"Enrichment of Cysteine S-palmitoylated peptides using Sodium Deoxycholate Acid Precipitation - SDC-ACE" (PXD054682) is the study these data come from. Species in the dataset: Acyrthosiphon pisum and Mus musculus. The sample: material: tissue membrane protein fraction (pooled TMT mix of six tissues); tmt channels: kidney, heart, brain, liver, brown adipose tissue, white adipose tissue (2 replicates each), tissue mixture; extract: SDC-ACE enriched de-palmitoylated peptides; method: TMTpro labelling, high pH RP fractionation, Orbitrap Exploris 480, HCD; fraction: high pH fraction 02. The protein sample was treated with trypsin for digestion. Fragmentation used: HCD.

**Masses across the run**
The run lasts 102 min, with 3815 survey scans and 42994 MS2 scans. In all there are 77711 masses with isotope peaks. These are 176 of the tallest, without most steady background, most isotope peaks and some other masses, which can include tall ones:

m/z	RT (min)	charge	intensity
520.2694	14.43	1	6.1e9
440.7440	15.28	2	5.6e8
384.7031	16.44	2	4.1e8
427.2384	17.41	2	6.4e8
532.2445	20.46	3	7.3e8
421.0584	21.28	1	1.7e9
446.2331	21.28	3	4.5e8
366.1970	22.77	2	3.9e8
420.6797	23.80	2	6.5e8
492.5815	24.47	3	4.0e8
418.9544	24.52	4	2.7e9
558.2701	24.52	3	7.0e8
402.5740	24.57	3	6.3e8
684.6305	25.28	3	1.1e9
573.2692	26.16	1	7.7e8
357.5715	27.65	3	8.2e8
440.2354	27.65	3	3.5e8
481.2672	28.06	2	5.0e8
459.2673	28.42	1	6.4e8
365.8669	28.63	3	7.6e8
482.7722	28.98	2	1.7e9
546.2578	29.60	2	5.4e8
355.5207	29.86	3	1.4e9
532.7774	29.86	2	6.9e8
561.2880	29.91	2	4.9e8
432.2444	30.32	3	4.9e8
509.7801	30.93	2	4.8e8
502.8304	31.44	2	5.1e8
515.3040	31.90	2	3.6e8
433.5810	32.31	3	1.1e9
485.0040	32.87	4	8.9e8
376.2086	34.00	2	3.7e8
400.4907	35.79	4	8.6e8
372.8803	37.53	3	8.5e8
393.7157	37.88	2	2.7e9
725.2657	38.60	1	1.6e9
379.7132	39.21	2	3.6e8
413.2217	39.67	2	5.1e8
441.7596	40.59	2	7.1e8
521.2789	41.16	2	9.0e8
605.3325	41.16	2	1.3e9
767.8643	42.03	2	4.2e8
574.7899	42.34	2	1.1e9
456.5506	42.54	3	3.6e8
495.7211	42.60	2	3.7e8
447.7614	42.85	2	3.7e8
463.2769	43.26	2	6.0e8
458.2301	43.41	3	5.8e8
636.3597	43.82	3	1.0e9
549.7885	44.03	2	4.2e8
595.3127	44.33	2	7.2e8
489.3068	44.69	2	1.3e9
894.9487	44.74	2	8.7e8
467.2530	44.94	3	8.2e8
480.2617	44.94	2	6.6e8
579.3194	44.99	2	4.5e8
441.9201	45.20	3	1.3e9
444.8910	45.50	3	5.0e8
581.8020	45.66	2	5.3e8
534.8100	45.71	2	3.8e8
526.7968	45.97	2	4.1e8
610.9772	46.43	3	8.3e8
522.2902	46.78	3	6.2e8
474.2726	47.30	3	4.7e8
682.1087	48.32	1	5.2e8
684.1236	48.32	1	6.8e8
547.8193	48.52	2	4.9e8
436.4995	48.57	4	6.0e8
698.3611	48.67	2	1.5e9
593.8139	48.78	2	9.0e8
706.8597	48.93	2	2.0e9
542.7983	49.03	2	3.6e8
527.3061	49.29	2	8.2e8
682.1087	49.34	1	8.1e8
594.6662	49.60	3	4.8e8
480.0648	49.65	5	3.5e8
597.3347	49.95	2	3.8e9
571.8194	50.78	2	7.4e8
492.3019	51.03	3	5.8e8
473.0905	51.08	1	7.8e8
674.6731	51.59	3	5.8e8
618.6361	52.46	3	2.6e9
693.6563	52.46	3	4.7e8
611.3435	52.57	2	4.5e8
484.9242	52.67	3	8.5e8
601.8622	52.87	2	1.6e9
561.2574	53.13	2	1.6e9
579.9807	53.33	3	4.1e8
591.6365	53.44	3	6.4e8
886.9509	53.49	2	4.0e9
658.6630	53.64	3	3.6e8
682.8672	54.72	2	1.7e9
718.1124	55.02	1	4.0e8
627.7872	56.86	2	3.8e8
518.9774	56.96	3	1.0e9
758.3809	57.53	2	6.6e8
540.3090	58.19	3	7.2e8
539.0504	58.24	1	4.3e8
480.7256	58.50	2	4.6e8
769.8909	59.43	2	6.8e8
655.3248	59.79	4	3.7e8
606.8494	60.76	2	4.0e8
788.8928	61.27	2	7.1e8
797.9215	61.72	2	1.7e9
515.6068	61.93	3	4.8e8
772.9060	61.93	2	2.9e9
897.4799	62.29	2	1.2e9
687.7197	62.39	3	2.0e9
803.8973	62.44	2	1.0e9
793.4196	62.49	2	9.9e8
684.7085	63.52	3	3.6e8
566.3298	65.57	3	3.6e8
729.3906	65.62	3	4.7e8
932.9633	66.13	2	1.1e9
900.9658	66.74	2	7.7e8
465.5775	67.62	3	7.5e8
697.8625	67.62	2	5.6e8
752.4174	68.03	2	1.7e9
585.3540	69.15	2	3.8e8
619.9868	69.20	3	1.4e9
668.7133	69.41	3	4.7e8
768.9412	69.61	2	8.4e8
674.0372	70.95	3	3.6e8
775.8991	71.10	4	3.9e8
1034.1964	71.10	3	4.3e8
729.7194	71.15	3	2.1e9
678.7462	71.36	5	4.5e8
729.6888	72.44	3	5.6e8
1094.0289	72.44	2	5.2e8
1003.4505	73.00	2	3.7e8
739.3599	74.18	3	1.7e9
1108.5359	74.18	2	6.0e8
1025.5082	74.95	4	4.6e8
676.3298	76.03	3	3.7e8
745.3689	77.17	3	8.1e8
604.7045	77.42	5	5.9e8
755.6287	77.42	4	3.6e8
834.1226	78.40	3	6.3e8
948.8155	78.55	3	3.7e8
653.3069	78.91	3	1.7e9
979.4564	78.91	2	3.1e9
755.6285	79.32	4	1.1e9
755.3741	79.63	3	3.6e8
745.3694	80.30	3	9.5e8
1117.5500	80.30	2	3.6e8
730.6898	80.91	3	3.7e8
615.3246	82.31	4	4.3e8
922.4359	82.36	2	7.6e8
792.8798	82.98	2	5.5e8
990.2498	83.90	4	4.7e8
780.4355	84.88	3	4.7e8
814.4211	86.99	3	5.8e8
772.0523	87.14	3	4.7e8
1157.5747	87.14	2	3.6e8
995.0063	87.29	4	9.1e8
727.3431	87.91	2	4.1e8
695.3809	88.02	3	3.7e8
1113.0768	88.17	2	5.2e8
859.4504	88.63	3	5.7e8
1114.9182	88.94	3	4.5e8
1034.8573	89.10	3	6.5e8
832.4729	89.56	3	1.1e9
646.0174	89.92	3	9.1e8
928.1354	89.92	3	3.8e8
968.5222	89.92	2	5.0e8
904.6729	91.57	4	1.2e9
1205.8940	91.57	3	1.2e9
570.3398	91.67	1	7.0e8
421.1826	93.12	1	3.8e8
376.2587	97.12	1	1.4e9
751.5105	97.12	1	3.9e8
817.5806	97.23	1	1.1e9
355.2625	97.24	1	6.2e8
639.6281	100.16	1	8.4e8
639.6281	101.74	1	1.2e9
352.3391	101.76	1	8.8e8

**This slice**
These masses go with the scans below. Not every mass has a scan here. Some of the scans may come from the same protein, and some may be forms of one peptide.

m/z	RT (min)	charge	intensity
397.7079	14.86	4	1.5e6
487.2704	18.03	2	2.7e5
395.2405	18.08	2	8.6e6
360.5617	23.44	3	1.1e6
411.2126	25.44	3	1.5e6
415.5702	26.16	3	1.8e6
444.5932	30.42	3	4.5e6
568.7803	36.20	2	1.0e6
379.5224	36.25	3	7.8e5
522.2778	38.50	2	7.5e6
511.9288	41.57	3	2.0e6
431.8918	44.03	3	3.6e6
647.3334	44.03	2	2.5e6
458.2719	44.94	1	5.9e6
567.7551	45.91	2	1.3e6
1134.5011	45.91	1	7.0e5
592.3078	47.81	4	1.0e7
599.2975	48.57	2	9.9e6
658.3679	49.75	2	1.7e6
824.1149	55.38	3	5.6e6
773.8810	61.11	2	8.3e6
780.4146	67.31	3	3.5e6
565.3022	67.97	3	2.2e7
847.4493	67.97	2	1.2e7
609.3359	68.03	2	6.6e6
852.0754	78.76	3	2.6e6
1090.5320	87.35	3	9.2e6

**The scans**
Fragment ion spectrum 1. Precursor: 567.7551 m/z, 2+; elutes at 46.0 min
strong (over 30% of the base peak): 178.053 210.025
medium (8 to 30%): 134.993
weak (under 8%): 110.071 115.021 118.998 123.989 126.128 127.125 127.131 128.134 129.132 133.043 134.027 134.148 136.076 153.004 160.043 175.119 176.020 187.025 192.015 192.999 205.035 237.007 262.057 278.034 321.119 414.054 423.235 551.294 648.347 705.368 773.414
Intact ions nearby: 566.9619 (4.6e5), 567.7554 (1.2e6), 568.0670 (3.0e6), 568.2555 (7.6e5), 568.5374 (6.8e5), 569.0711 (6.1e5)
Peaks accounted for: 175.119 -> y(1), 423.235 -> y(3), 551.294 -> y(5), 648.347 -> y(6), 705.368 -> y(7), 133.043 -> Imm-C(cam)
ID: (pyro)-QASC(cam)GPGAFTR
ID confidence: fairly confident, 90%
Protein: Glutathione hydrolase 5 proenzyme (Ggt5, Q9Z2A9)

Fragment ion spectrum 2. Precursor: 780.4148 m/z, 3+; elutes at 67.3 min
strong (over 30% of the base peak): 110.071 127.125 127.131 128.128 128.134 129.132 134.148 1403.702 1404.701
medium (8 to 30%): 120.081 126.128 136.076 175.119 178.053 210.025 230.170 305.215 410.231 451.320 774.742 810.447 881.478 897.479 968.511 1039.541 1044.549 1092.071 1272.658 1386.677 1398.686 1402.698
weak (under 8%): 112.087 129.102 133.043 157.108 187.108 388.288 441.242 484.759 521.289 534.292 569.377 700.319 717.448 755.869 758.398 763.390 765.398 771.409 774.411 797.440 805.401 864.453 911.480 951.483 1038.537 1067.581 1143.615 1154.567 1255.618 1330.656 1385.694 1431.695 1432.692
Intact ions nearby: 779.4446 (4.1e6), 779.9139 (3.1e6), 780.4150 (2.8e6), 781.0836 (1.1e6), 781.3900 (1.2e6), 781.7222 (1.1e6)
Peaks accounted for: 175.119 -> y(1), 881.478 -> y(7), 441.242 -> y(7)^2, 968.511 -> y(8), 484.759 -> y(8)^2, 1067.581 -> y(9), 534.292 -> y(9)^2, 765.398 -> y(13)^2, 1092.071 -> y(19)^2, 810.447 -> b(7), 897.479 -> b(8), 1044.549 -> b(9), 1143.615 -> b(10), 1272.658 -> b(11), 157.108 -> y(1)-18, 864.453 -> y(7)-17, 951.483 -> y(8)-17, 774.411 -> precursor-18^3, 774.742 -> precursor-17^3, 112.087 -> Imm-R-17, 120.081 -> Imm-F, 133.043 -> Imm-C(cam)
ID: RPLSIQDSFVEVSPVC(cam)PRPR
ID confidence: fairly confident, 90%
Protein: Semaphorin-4B (Sema4b, Q62179)

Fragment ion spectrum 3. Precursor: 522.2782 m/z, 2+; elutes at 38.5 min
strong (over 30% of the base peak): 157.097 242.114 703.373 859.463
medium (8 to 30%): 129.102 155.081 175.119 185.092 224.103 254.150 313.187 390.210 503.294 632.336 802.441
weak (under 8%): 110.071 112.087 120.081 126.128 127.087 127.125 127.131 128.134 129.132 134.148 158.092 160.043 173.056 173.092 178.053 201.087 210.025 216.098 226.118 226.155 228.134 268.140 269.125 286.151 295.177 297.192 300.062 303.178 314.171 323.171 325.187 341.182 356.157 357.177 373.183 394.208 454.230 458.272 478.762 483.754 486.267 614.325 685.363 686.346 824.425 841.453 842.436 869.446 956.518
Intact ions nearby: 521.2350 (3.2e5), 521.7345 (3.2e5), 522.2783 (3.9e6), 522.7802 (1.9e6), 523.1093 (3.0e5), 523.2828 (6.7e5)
Peaks accounted for: 175.119 -> y(1), 303.178 -> y(2), 390.210 -> y(3), 503.294 -> y(4), 632.336 -> y(5), 703.373 -> y(6), 802.441 -> y(7), 859.463 -> y(8), 956.518 -> y(9), 478.762 -> y(9)^2, 185.092 -> b(2), 242.114 -> b(3), 341.182 -> b(4), 158.092 -> y(1)-17, 286.151 -> y(2)-17, 373.183 -> y(3)-17, 486.267 -> y(4)-17, 614.325 -> y(5)-18, 685.363 -> y(6)-18, 686.346 -> y(6)-17, 841.453 -> y(8)-18, 842.436 -> y(8)-17, 224.103 -> b(3)-18, 323.171 -> b(4)-18, 394.208 -> b(5)-18, 157.097 -> a(2), 313.187 -> a(4), 127.087 -> int PG-28, 155.081 -> int PG, 173.092 -> int AE-28, 201.087 -> int AE, 216.098 -> int SQ, 228.134 -> int GVA, 254.150 -> int PGV, 314.171 -> int AEL, 325.187 -> int PGVA, 357.177 -> int GVAE, 454.230 -> int PGVAE, 112.087 -> Imm-R-17
ID: SPGVAELSQR
ID confidence: confident, 99%
Protein: Solute carrier family 22 member 1 (Slc22a1, O08966) (or a close relative)

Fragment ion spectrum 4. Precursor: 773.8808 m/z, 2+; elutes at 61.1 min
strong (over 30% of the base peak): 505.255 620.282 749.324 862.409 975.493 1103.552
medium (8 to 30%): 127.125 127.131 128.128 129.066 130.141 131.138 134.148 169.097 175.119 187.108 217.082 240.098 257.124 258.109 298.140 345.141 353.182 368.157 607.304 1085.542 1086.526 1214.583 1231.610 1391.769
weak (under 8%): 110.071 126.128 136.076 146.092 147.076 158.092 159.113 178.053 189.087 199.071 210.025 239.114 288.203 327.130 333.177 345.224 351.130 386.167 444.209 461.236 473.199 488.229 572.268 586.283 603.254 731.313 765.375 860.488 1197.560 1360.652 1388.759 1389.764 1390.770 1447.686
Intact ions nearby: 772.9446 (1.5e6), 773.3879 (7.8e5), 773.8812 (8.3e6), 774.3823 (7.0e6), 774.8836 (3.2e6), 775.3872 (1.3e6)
Peaks accounted for: 175.119 -> y(1), 288.203 -> y(2), 345.224 -> y(3), 505.255 -> y(4), 620.282 -> y(5), 749.324 -> y(6), 862.409 -> y(7), 975.493 -> y(8), 1103.552 -> y(9), 1231.610 -> y(10), 1360.652 -> y(11), 1447.686 -> y(12), 187.108 -> b(2), 444.209 -> b(4), 572.268 -> b(5), 158.092 -> y(1)-17, 488.229 -> y(4)-17, 603.254 -> y(5)-17, 731.313 -> y(6)-18, 1085.542 -> y(9)-18, 1086.526 -> y(9)-17, 1214.583 -> y(10)-17, 607.304 -> y(10)-18^2, 169.097 -> b(2)-18, 298.140 -> b(3)-18, 159.113 -> a(2), 189.087 -> int SE-28, 199.071 -> int SE-18, 217.082 -> int SE, 240.098 -> int EQ-18, 257.124 -> int QQ, 258.109 -> int EQ, 327.130 -> int SEQ-18, 345.141 -> int SEQ, 368.157 -> int EQQ-18, 386.167 -> int EQQ, 473.199 -> int SEQQ
ID: VSEQQLLEDC(cam)GIR
ID confidence: confident, 99%
Protein: NAD(+) hydrolase SARM1 (Sarm1, Q6PDS3)

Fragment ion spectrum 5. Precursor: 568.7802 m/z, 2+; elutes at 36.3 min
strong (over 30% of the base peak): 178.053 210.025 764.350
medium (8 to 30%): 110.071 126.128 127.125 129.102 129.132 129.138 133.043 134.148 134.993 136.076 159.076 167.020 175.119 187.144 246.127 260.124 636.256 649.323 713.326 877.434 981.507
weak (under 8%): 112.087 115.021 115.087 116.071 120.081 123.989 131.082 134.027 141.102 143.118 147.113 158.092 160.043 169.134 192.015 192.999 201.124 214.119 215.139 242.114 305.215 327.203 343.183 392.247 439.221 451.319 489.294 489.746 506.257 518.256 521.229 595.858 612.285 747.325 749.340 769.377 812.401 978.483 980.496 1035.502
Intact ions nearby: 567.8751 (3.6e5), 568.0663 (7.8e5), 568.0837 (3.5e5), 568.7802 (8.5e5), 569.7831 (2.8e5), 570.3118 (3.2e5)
Peaks accounted for: 147.113 -> y(1), 489.294 -> y(3), 649.323 -> y(4), 764.350 -> y(5), 877.434 -> y(6), 439.221 -> y(6)^2, 978.483 -> y(7), 489.746 -> y(7)^2, 1035.502 -> y(8), 518.256 -> y(8)^2, 159.076 -> b(2), 260.124 -> b(3), 129.102 -> y(1)-18, 747.325 -> y(5)-17, 242.114 -> b(3)-18, 131.082 -> a(2), 112.087 -> Imm-R-17, 133.043 -> Imm-C(cam)
ID: TGTLDC(cam)WRK
ID confidence: confident, 99%
Protein: ADP/ATP translocase 1 (Slc25a4, P48962) (or a close relative)

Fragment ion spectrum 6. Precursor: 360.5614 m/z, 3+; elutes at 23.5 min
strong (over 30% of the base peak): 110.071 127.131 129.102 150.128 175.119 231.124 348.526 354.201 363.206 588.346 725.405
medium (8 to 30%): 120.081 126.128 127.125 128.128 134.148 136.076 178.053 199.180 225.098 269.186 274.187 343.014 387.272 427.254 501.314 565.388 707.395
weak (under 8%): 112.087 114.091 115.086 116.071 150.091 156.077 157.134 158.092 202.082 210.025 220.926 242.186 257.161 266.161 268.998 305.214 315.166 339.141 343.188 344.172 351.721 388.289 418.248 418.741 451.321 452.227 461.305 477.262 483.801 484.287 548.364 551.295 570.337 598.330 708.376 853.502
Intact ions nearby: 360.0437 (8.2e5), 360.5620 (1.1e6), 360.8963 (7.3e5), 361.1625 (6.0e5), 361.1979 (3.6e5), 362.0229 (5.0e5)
Peaks accounted for: 175.119 -> y(1), 274.187 -> y(2), 387.272 -> y(3), 501.314 -> y(4), 588.346 -> y(5), 725.405 -> y(6), 363.206 -> y(6)^2, 853.502 -> y(7), 427.254 -> y(7)^2, 483.801 -> y(8)^2, 158.092 -> y(1)-17, 257.161 -> y(2)-17, 484.287 -> y(4)-17, 570.337 -> y(5)-18, 707.395 -> y(6)-18, 708.376 -> y(6)-17, 354.201 -> y(6)-18^2, 418.248 -> y(7)-18^2, 418.741 -> y(7)-17^2, 199.180 -> a(2), 202.082 -> int SN, 225.098 -> int HS, 242.186 -> int LK, 266.161 -> int KH, 315.166 -> int SNI, 339.141 -> int HSN, 452.227 -> int HSNI, 110.071 -> Imm-H, 112.087 -> Imm-R-17
ID: LLKHSNIVR
ID confidence: confident, 99%
Protein: Calcium/calmodulin-dependent protein kinase type II subunit beta (Camk2b, P28652)

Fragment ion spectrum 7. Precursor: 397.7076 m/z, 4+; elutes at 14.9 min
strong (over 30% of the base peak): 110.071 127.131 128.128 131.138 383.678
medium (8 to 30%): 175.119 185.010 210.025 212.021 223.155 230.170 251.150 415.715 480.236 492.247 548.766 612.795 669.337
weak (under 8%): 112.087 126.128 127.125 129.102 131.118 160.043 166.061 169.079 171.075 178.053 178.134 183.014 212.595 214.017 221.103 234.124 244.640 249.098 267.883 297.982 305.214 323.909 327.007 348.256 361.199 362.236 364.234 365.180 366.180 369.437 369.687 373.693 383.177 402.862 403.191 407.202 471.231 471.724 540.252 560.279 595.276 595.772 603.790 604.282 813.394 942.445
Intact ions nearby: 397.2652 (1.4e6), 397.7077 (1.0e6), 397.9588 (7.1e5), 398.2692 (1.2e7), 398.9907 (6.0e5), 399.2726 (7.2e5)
Peaks accounted for: 175.119 -> y(1), 560.279 -> y(4), 415.715 -> y(6)^2, 480.236 -> y(7)^2, 548.766 -> y(8)^2, 366.180 -> y(8)^3, 612.795 -> y(9)^2, 669.337 -> y(10)^2, 492.247 -> y(11)^3, 369.437 -> y(11)^4, 251.150 -> b(2), 364.234 -> b(3), 813.394 -> y(6)-17, 407.202 -> y(6)-17^2, 942.445 -> y(7)-17, 471.231 -> y(7)-18^2, 471.724 -> y(7)-17^2, 540.252 -> y(8)-17^2, 603.790 -> y(9)-18^2, 604.282 -> y(9)-17^2, 223.155 -> a(2), 110.071 -> Imm-H, 112.087 -> Imm-R-17, 369.687 -> y(11)^4 iso1
ID: LHLQHENRQQER
ID confidence: confident, 99%
Protein: Adenylate cyclase type 6 (Adcy6, Q01341)

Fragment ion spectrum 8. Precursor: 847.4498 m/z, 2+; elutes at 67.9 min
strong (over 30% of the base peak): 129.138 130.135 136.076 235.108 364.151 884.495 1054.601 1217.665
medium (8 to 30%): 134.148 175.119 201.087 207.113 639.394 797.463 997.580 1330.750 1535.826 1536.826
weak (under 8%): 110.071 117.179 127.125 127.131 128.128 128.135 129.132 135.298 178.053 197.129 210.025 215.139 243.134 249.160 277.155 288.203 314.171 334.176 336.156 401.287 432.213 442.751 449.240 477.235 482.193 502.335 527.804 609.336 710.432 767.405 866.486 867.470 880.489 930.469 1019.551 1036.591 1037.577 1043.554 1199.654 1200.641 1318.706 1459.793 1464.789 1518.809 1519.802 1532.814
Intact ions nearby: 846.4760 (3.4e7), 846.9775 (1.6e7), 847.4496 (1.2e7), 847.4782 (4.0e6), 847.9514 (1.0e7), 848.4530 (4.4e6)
Peaks accounted for: 175.119 -> y(1), 288.203 -> y(2), 401.287 -> y(3), 502.335 -> y(4), 639.394 -> y(5), 710.432 -> y(6), 797.463 -> y(7), 884.495 -> y(8), 442.751 -> y(8)^2, 997.580 -> y(9), 1054.601 -> y(10), 527.804 -> y(10)^2, 1217.665 -> y(11), 609.336 -> y(11)^2, 1330.750 -> y(12), 1459.793 -> y(13), 235.108 -> b(2), 364.151 -> b(3), 477.235 -> b(4), 866.486 -> y(8)-18, 867.470 -> y(8)-17, 1036.591 -> y(10)-18, 1037.577 -> y(10)-17, 1199.654 -> y(11)-18, 1200.641 -> y(11)-17, 207.113 -> a(2), 336.156 -> a(3), 449.240 -> a(4), 197.129 -> int TL-18, 201.087 -> int AE, 215.139 -> int TL, 243.134 -> int EI, 249.160 -> int IY-28, 277.155 -> int IY, 314.171 -> int AEI, 334.176 -> int IYG, 110.071 -> Imm-H, 136.076 -> Imm-Y
ID: YAEIYGISSAHTLLR
ID confidence: confident, 99%
Protein: Alpha-aminoadipic semialdehyde synthase, mitochondrial (Aass, Q99K67)

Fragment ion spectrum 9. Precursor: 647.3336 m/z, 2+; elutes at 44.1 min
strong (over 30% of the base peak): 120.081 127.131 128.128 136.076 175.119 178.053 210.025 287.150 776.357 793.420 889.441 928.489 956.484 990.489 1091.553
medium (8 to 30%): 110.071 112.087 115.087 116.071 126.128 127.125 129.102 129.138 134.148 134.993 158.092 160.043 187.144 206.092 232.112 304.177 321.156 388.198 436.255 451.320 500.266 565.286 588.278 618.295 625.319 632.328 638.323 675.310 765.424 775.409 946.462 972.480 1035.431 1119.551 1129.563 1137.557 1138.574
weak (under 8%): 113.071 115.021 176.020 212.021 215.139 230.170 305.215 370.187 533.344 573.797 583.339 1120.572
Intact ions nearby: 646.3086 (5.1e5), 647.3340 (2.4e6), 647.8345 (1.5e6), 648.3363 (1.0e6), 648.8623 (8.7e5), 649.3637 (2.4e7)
Peaks accounted for: 175.119 -> y(1), 588.278 -> y(4), 675.310 -> y(5), 776.357 -> y(6), 889.441 -> y(7), 990.489 -> y(8), 573.797 -> y(9)^2, 304.177 -> b(2), 793.420 -> b(7), 956.484 -> b(8), 1119.551 -> b(9), 158.092 -> y(1)-17, 321.156 -> y(2)-17, 972.480 -> y(8)-18, 1129.563 -> y(9)-17, 565.286 -> y(9)-17^2, 287.150 -> b(2)-17, 388.198 -> b(3)-17, 775.409 -> b(7)-18, 765.424 -> a(7), 928.489 -> a(8), 1091.553 -> a(9), 638.323 -> precursor-18^2, 187.144 -> int TI-28, 215.139 -> int TI, 112.087 -> Imm-R-17, 120.081 -> Imm-F, 136.076 -> Imm-Y
ID: FRTITSSYYR
ID confidence: confident, 99%
Protein: Ras-related protein Rab-1A (Rab1a, P62821) (or a close relative)

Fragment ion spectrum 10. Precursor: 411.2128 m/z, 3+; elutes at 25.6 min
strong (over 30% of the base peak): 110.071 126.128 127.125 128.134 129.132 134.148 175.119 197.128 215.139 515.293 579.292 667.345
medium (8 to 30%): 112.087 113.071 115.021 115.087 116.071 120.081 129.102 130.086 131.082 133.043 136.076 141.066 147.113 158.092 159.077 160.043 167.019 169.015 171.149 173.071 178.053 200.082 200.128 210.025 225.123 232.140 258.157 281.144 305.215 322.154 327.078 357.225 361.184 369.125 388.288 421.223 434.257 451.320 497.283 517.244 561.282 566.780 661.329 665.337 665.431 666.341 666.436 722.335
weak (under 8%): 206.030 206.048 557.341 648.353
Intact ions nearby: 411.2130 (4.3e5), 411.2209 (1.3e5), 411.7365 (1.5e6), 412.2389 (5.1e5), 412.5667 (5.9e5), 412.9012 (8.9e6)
Peaks accounted for: 175.119 -> y(1), 232.140 -> y(2), 361.184 -> y(3), 517.244 -> y(8)^2, 566.780 -> y(9)^2, 158.092 -> y(1)-17, 171.149 -> a(2), 112.087 -> Imm-R-17, 133.043 -> Imm-C(cam)
ID: VVC(cam)RLQDEGR
ID confidence: fairly confident, 90%
Protein: L-serine dehydratase/L-threonine deaminase (Sds, Q8VBT2)

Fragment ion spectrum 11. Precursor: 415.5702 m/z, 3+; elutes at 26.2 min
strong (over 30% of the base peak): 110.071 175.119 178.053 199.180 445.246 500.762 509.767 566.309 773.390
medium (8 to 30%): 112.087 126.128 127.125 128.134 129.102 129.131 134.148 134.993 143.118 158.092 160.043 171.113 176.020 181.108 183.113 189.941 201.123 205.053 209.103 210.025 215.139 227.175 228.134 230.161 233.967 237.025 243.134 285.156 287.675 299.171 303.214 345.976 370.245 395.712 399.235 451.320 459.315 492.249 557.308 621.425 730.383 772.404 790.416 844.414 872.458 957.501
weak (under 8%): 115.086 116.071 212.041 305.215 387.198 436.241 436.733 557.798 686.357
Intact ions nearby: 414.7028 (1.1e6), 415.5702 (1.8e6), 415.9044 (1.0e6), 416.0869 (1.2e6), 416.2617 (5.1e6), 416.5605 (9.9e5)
Peaks accounted for: 175.119 -> y(1), 303.214 -> y(2), 459.315 -> y(3), 230.161 -> y(3)^2, 287.675 -> y(4)^2, 790.416 -> y(6), 395.712 -> y(6)^2, 445.246 -> y(7)^2, 509.767 -> y(8)^2, 566.309 -> y(9)^2, 227.175 -> b(2), 158.092 -> y(1)-17, 686.357 -> y(5)-17, 772.404 -> y(6)-18, 773.390 -> y(6)-17, 387.198 -> y(6)-17^2, 872.458 -> y(7)-17, 436.241 -> y(7)-18^2, 436.733 -> y(7)-17^2, 500.762 -> y(8)-18^2, 557.798 -> y(9)-17^2, 199.180 -> a(2), 215.139 -> int LE-28, 243.134 -> int LE, 112.087 -> Imm-R-17
ID: ILEVSEDRKR
ID confidence: confident, 99%
Protein: Breast cancer anti-estrogen resistance protein 3 homolog (Bcar3, Q9QZK2)

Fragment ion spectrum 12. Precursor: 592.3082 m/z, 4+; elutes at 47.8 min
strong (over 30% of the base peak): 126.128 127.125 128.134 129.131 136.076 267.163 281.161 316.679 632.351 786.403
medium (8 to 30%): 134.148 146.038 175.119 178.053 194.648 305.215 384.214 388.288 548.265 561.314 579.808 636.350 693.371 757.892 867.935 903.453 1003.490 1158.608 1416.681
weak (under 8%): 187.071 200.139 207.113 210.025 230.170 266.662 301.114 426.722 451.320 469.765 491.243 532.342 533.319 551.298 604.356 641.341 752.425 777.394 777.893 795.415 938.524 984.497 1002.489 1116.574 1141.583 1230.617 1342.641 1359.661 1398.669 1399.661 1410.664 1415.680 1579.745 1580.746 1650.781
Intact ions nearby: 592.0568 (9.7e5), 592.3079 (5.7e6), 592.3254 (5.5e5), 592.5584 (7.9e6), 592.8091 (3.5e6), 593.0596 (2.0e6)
Peaks accounted for: nothing assigned
ID: none found

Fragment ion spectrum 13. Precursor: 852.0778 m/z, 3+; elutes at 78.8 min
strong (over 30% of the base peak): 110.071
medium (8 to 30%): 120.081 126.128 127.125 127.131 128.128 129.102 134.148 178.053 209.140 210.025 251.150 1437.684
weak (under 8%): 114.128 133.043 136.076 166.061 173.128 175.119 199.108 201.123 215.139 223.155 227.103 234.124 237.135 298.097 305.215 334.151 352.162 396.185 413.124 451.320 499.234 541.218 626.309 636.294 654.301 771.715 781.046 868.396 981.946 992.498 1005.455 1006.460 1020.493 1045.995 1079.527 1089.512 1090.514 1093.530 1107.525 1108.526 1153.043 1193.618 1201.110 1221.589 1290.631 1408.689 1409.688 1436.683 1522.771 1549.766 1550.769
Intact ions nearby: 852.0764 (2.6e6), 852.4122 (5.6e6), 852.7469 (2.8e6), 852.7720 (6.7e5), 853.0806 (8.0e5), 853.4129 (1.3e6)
Peaks accounted for: nothing assigned
ID: not identified

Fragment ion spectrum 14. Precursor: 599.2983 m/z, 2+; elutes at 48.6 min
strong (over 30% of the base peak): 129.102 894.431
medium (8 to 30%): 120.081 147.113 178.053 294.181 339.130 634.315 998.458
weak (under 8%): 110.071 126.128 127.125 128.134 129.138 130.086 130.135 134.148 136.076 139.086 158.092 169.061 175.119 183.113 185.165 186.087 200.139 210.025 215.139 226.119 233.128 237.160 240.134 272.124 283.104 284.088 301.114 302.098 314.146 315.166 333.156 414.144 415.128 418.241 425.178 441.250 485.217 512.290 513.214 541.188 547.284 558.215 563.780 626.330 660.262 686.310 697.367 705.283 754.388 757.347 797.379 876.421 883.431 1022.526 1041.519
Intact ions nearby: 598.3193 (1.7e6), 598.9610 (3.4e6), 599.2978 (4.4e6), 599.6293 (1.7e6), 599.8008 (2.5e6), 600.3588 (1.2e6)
Peaks accounted for: 147.113 -> y(1), 294.181 -> y(2), 441.250 -> y(3), 512.290 -> y(4), 626.330 -> y(5), 697.367 -> y(6), 754.388 -> y(7), 883.431 -> y(8), 998.458 -> y(9), 563.780 -> y(10)^2, 200.139 -> b(2), 315.166 -> b(3), 686.310 -> b(7), 757.347 -> b(8), 129.102 -> y(1)-18, 130.086 -> y(1)-17, 183.113 -> b(2)-17, 284.088 -> int DEG-18, 302.098 -> int DEG, 314.146 -> int GANA, 333.156 -> int NAF, 120.081 -> Imm-F
ID: AKDEGANAFFK
ID confidence: confident, 99%
Protein: ADP/ATP translocase 1 (Slc25a4, P48962)

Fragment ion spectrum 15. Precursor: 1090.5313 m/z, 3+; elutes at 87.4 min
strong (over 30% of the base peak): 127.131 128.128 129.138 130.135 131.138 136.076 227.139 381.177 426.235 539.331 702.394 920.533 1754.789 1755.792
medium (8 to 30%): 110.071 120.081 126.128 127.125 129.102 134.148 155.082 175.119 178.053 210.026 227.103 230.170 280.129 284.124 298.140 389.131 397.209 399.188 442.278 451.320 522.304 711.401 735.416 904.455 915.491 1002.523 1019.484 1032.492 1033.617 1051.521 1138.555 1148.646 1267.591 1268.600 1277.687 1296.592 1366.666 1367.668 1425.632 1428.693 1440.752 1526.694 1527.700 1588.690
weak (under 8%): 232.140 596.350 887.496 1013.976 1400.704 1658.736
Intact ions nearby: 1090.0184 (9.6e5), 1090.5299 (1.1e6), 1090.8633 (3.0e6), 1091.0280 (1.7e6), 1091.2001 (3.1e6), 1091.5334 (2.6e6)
Peaks accounted for: 175.119 -> y(1), 735.416 -> y(7), 920.533 -> y(9), 1033.617 -> y(10), 1148.646 -> y(11), 1277.687 -> y(12), 1440.752 -> y(13), 1296.592 -> b(11), 1425.632 -> b(12), 1588.690 -> b(13), 442.278 -> y(4)-18, 298.140 -> b(3)-18, 397.209 -> b(4)-18, 1268.600 -> a(11), 120.081 -> Imm-F, 136.076 -> Imm-Y
ID: (ac)-ATTVTC(cam)TRFTDEYQLYEDIGKGAFSVVR
ID confidence: fairly confident, 90%
Protein: Calcium/calmodulin-dependent protein kinase type II subunit beta (Camk2b, P28652)

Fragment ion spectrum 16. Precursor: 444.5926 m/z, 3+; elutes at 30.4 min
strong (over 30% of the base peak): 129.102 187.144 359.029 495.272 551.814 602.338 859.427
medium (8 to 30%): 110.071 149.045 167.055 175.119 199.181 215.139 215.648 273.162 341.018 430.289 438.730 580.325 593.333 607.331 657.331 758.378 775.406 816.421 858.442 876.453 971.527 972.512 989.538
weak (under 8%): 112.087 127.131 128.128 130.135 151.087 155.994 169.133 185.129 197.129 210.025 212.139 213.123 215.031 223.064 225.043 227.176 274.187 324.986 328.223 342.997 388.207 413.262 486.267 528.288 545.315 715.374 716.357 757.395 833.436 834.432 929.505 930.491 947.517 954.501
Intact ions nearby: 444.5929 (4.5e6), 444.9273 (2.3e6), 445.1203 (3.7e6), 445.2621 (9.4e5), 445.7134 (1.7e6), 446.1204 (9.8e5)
Peaks accounted for: 175.119 -> y(1), 274.187 -> y(2), 430.289 -> y(3), 215.648 -> y(3)^2, 545.315 -> y(4), 273.162 -> y(4)^2, 775.406 -> y(6), 388.207 -> y(6)^2, 876.453 -> y(7), 438.730 -> y(7)^2, 989.538 -> y(8), 495.272 -> y(8)^2, 551.814 -> y(9)^2, 602.338 -> y(10)^2, 413.262 -> y(3)-17, 528.288 -> y(4)-17, 657.331 -> y(5)-17, 757.395 -> y(6)-18, 758.378 -> y(6)-17, 858.442 -> y(7)-18, 859.427 -> y(7)-17, 971.527 -> y(8)-18, 972.512 -> y(8)-17, 486.267 -> y(8)-18^2, 593.333 -> y(10)-18^2, 212.139 -> b(2)-18, 213.123 -> b(2)-17, 187.144 -> int TI-28, 197.129 -> int TI-18, 199.181 -> int IL-28, 215.139 -> int TI, 227.176 -> int IL, 328.223 -> int TIL, 112.087 -> Imm-R-17
ID: KTILTTEDRVR
ID confidence: confident, 99%
Protein: Flavin-containing monooxygenase 5 (Fmo5, P97872)

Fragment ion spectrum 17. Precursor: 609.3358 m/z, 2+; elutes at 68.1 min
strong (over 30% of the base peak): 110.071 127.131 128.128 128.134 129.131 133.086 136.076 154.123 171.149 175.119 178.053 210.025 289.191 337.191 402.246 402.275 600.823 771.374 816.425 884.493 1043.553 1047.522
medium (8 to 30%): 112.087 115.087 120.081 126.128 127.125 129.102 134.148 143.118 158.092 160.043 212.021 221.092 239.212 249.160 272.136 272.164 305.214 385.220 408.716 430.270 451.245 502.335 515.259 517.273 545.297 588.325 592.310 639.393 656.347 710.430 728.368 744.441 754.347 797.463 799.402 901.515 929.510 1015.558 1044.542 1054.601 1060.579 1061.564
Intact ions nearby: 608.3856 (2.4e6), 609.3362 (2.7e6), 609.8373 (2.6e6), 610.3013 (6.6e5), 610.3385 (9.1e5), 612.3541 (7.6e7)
Relative to scan 8, this peptide measures about 476.23 Da lighter. The peaks in common include scan 8's y(1), y(4), y(5), y(6), y(7), y(8) and y(10).
Peaks accounted for: 175.119 -> y(1), 502.335 -> y(4), 639.393 -> y(5), 710.430 -> y(6), 797.463 -> y(7), 884.493 -> y(8), 1054.601 -> y(10), 221.092 -> b(2), 1043.553 -> b(10), 158.092 -> y(1)-17, 1015.558 -> a(10), 600.823 -> precursor-17^2, 110.071 -> Imm-H, 112.087 -> Imm-R-17, 136.076 -> Imm-Y
ID: YGISSAHTLLR
ID confidence: confident, 99%
Protein: Alpha-aminoadipic semialdehyde synthase, mitochondrial (Aass, Q99K67)

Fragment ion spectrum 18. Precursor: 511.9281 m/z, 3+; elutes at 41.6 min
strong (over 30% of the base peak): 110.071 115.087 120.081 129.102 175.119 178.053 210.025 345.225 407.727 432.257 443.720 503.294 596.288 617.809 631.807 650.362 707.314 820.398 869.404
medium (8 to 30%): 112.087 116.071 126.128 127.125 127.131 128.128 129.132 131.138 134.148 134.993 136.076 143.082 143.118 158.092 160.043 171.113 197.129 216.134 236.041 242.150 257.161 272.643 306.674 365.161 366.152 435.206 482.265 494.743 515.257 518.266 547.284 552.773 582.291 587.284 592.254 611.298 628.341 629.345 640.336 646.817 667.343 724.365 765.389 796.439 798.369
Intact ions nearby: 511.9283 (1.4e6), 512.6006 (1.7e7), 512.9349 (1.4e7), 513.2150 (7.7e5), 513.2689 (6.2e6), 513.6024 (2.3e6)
Peaks accounted for: 175.119 -> y(1), 345.225 -> y(3), 547.284 -> y(5), 707.314 -> y(6), 820.398 -> y(7), 518.266 -> y(9)^2, 611.298 -> y(11)^2, 646.817 -> y(12)^2, 143.082 -> b(2), 242.150 -> b(3), 158.092 -> y(1)-17, 115.087 -> a(2), 112.087 -> Imm-R-17
ID: AAVAADSKIC(cam)SDIGR
ID confidence: confident, 99%
Protein: Glutathione hydrolase 5 proenzyme (Ggt5, Q9Z2A9)
Probable second peptide in the scan: AC(cam)RRLNDFASAVR/3 at m/z 512.60, with 432.257 -> y(4), 503.294 -> y(5), 650.362 -> y(6), 765.389 -> y(7)

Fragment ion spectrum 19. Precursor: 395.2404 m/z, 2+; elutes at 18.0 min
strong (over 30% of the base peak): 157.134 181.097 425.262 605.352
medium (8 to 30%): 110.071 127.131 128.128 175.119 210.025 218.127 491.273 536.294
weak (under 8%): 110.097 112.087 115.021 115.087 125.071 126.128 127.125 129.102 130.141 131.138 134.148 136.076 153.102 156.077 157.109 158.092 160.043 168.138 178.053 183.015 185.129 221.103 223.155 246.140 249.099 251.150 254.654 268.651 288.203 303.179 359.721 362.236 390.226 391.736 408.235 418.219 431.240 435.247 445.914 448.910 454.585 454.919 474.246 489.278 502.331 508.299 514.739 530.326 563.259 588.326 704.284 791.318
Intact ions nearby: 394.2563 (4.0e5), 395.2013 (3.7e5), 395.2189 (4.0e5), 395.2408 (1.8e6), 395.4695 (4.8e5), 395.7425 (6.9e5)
Peaks accounted for: nothing assigned
ID: unassigned

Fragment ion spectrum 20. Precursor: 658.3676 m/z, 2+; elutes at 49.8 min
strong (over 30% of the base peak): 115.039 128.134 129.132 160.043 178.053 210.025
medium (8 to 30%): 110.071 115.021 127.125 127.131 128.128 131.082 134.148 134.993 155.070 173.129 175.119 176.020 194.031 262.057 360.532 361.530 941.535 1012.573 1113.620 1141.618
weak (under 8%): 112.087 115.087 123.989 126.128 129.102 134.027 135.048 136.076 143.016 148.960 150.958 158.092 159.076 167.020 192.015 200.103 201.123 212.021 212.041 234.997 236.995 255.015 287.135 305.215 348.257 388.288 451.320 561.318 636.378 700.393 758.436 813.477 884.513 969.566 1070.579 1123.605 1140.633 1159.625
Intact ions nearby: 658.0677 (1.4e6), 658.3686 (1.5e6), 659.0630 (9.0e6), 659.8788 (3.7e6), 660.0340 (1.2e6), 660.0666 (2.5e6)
Peaks accounted for: 175.119 -> y(1), 561.318 -> y(5), 159.076 -> b(2), 287.135 -> b(3), 1070.579 -> b(11), 1141.618 -> b(12), 158.092 -> y(1)-17, 700.393 -> y(6)-17, 813.477 -> y(7)-17, 884.513 -> y(8)-17, 941.535 -> y(9)-17, 1012.573 -> y(10)-17, 1140.633 -> y(11)-17, 1123.605 -> b(12)-18, 131.082 -> a(2), 1113.620 -> a(12), 112.087 -> Imm-R-17
ID: SAQAGAIRLAMAR
ID confidence: fairly confident, 90%
Protein: Small ribosomal subunit protein uS9m (Mrps9, Q9D7N3)

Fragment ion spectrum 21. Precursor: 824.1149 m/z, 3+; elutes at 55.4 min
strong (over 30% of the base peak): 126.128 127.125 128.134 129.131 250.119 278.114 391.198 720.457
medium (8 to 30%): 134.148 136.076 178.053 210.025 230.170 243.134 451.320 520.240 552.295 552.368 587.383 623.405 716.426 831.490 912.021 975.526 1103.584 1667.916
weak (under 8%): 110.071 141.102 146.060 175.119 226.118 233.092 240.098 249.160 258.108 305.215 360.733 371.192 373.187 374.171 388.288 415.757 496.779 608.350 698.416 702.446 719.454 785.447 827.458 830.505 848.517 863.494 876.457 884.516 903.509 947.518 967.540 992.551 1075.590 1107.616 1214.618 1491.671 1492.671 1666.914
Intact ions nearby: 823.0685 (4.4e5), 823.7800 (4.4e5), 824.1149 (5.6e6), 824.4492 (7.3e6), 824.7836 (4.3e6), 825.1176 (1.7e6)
Peaks accounted for: nothing assigned
ID: no peptide assigned

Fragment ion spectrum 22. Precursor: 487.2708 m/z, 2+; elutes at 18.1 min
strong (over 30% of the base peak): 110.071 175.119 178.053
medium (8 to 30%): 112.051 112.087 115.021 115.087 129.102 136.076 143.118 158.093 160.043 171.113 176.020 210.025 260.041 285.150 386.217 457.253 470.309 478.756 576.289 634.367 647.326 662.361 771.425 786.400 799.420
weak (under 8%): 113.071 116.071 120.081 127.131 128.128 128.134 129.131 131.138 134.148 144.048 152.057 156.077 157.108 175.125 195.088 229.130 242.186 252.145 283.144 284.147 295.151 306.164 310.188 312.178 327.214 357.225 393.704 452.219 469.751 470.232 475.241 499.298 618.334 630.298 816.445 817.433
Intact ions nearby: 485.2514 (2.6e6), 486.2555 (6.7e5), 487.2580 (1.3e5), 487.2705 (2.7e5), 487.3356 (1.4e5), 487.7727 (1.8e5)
Peaks accounted for: 175.119 -> y(1), 312.178 -> y(2), 475.241 -> y(3), 576.289 -> y(4), 647.326 -> y(5), 171.113 -> b(2), 327.214 -> b(3), 499.298 -> b(5), 662.361 -> b(6), 799.420 -> b(7), 157.108 -> y(1)-18, 158.093 -> y(1)-17, 295.151 -> y(2)-17, 630.298 -> y(5)-17, 786.400 -> y(6)-17, 393.704 -> y(6)-17^2, 310.188 -> b(3)-17, 143.118 -> a(2), 634.367 -> a(6), 771.425 -> a(7), 478.756 -> precursor-17^2, 110.071 -> Imm-H, 112.087 -> Imm-R-17, 136.076 -> Imm-Y
ID: GLRATYHR
ID confidence: confident, 99%
Protein: Mitochondrial pyruvate carrier 2 (Mpc2, Q9D023)

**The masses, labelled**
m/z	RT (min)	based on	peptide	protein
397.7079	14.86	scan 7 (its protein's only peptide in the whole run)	LHLQHENRQQER	Adcy6 (rests on one peptide)
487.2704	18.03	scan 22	GLRATYHR	Mpc2
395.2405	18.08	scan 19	unassigned	-
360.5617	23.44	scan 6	LLKHSNIVR	Camk2b
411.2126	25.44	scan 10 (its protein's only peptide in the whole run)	VVC(cam)RLQDEGR	Sds (rests on one peptide)
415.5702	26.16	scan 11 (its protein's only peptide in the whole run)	ILEVSEDRKR	Bcar3 (rests on one peptide)
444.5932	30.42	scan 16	KTILTTEDRVR	Fmo5
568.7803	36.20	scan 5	TGTLDC(cam)WRK	Slc25a4 (or a close relative)
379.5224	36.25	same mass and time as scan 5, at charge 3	TGTLDC(cam)WRK	Slc25a4 (or a close relative)
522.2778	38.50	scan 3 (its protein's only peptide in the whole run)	SPGVAELSQR	Slc22a1 (or a close relative) (rests on one peptide)
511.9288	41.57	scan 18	AAVAADSKIC(cam)SDIGR	Ggt5
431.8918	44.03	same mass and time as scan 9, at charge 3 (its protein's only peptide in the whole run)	FRTITSSYYR	Rab1a (or a close relative) (rests on one peptide)
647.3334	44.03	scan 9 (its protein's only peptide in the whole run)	FRTITSSYYR	Rab1a (or a close relative) (rests on one peptide)
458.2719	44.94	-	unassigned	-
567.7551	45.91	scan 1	(pyro)-QASC(cam)GPGAFTR	Ggt5
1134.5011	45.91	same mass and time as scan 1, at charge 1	(pyro)-QASC(cam)GPGAFTR	Ggt5
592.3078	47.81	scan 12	unassigned	-
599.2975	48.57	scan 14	AKDEGANAFFK	Slc25a4
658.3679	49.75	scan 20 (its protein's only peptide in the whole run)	SAQAGAIRLAMAR	Mrps9 (rests on one peptide)
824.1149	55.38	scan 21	unassigned	-
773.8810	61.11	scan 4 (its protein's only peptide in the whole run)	VSEQQLLEDC(cam)GIR	Sarm1 (rests on one peptide)
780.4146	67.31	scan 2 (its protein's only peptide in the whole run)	RPLSIQDSFVEVSPVC(cam)PRPR	Sema4b (rests on one peptide)
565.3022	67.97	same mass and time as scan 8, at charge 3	YAEIYGISSAHTLLR	Aass
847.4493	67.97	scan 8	YAEIYGISSAHTLLR	Aass
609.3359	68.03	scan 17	YGISSAHTLLR	Aass
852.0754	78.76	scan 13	unassigned	-
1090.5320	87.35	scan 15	(ac)-ATTVTC(cam)TRFTDEYQLYEDIGKGAFSVVR	Camk2b

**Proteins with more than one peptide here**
- Scans 1 and 18: 2 peptides of Glutathione hydrolase 5 proenzyme (Ggt5, Q9Z2A9). These scans cover residues 33-58 of its 573 residues.
- Scans 5 and 14: 2 peptides of ADP/ATP translocase 1 (Slc25a4, P48962). These scans cover residues 252-260 and 262-272 of its 298 residues. 1 of the peptides could also come from a close relative.
- Scans 6 and 15: 2 peptides of Calcium/calmodulin-dependent protein kinase type II subunit beta (Camk2b, P28652). These scans cover residues 2-29 and 67-75 of its 542 residues.
- Scans 8 and 17: 2 peptides of Alpha-aminoadipic semialdehyde synthase, mitochondrial (Aass, Q99K67). These scans cover residues 708-722 of its 926 residues.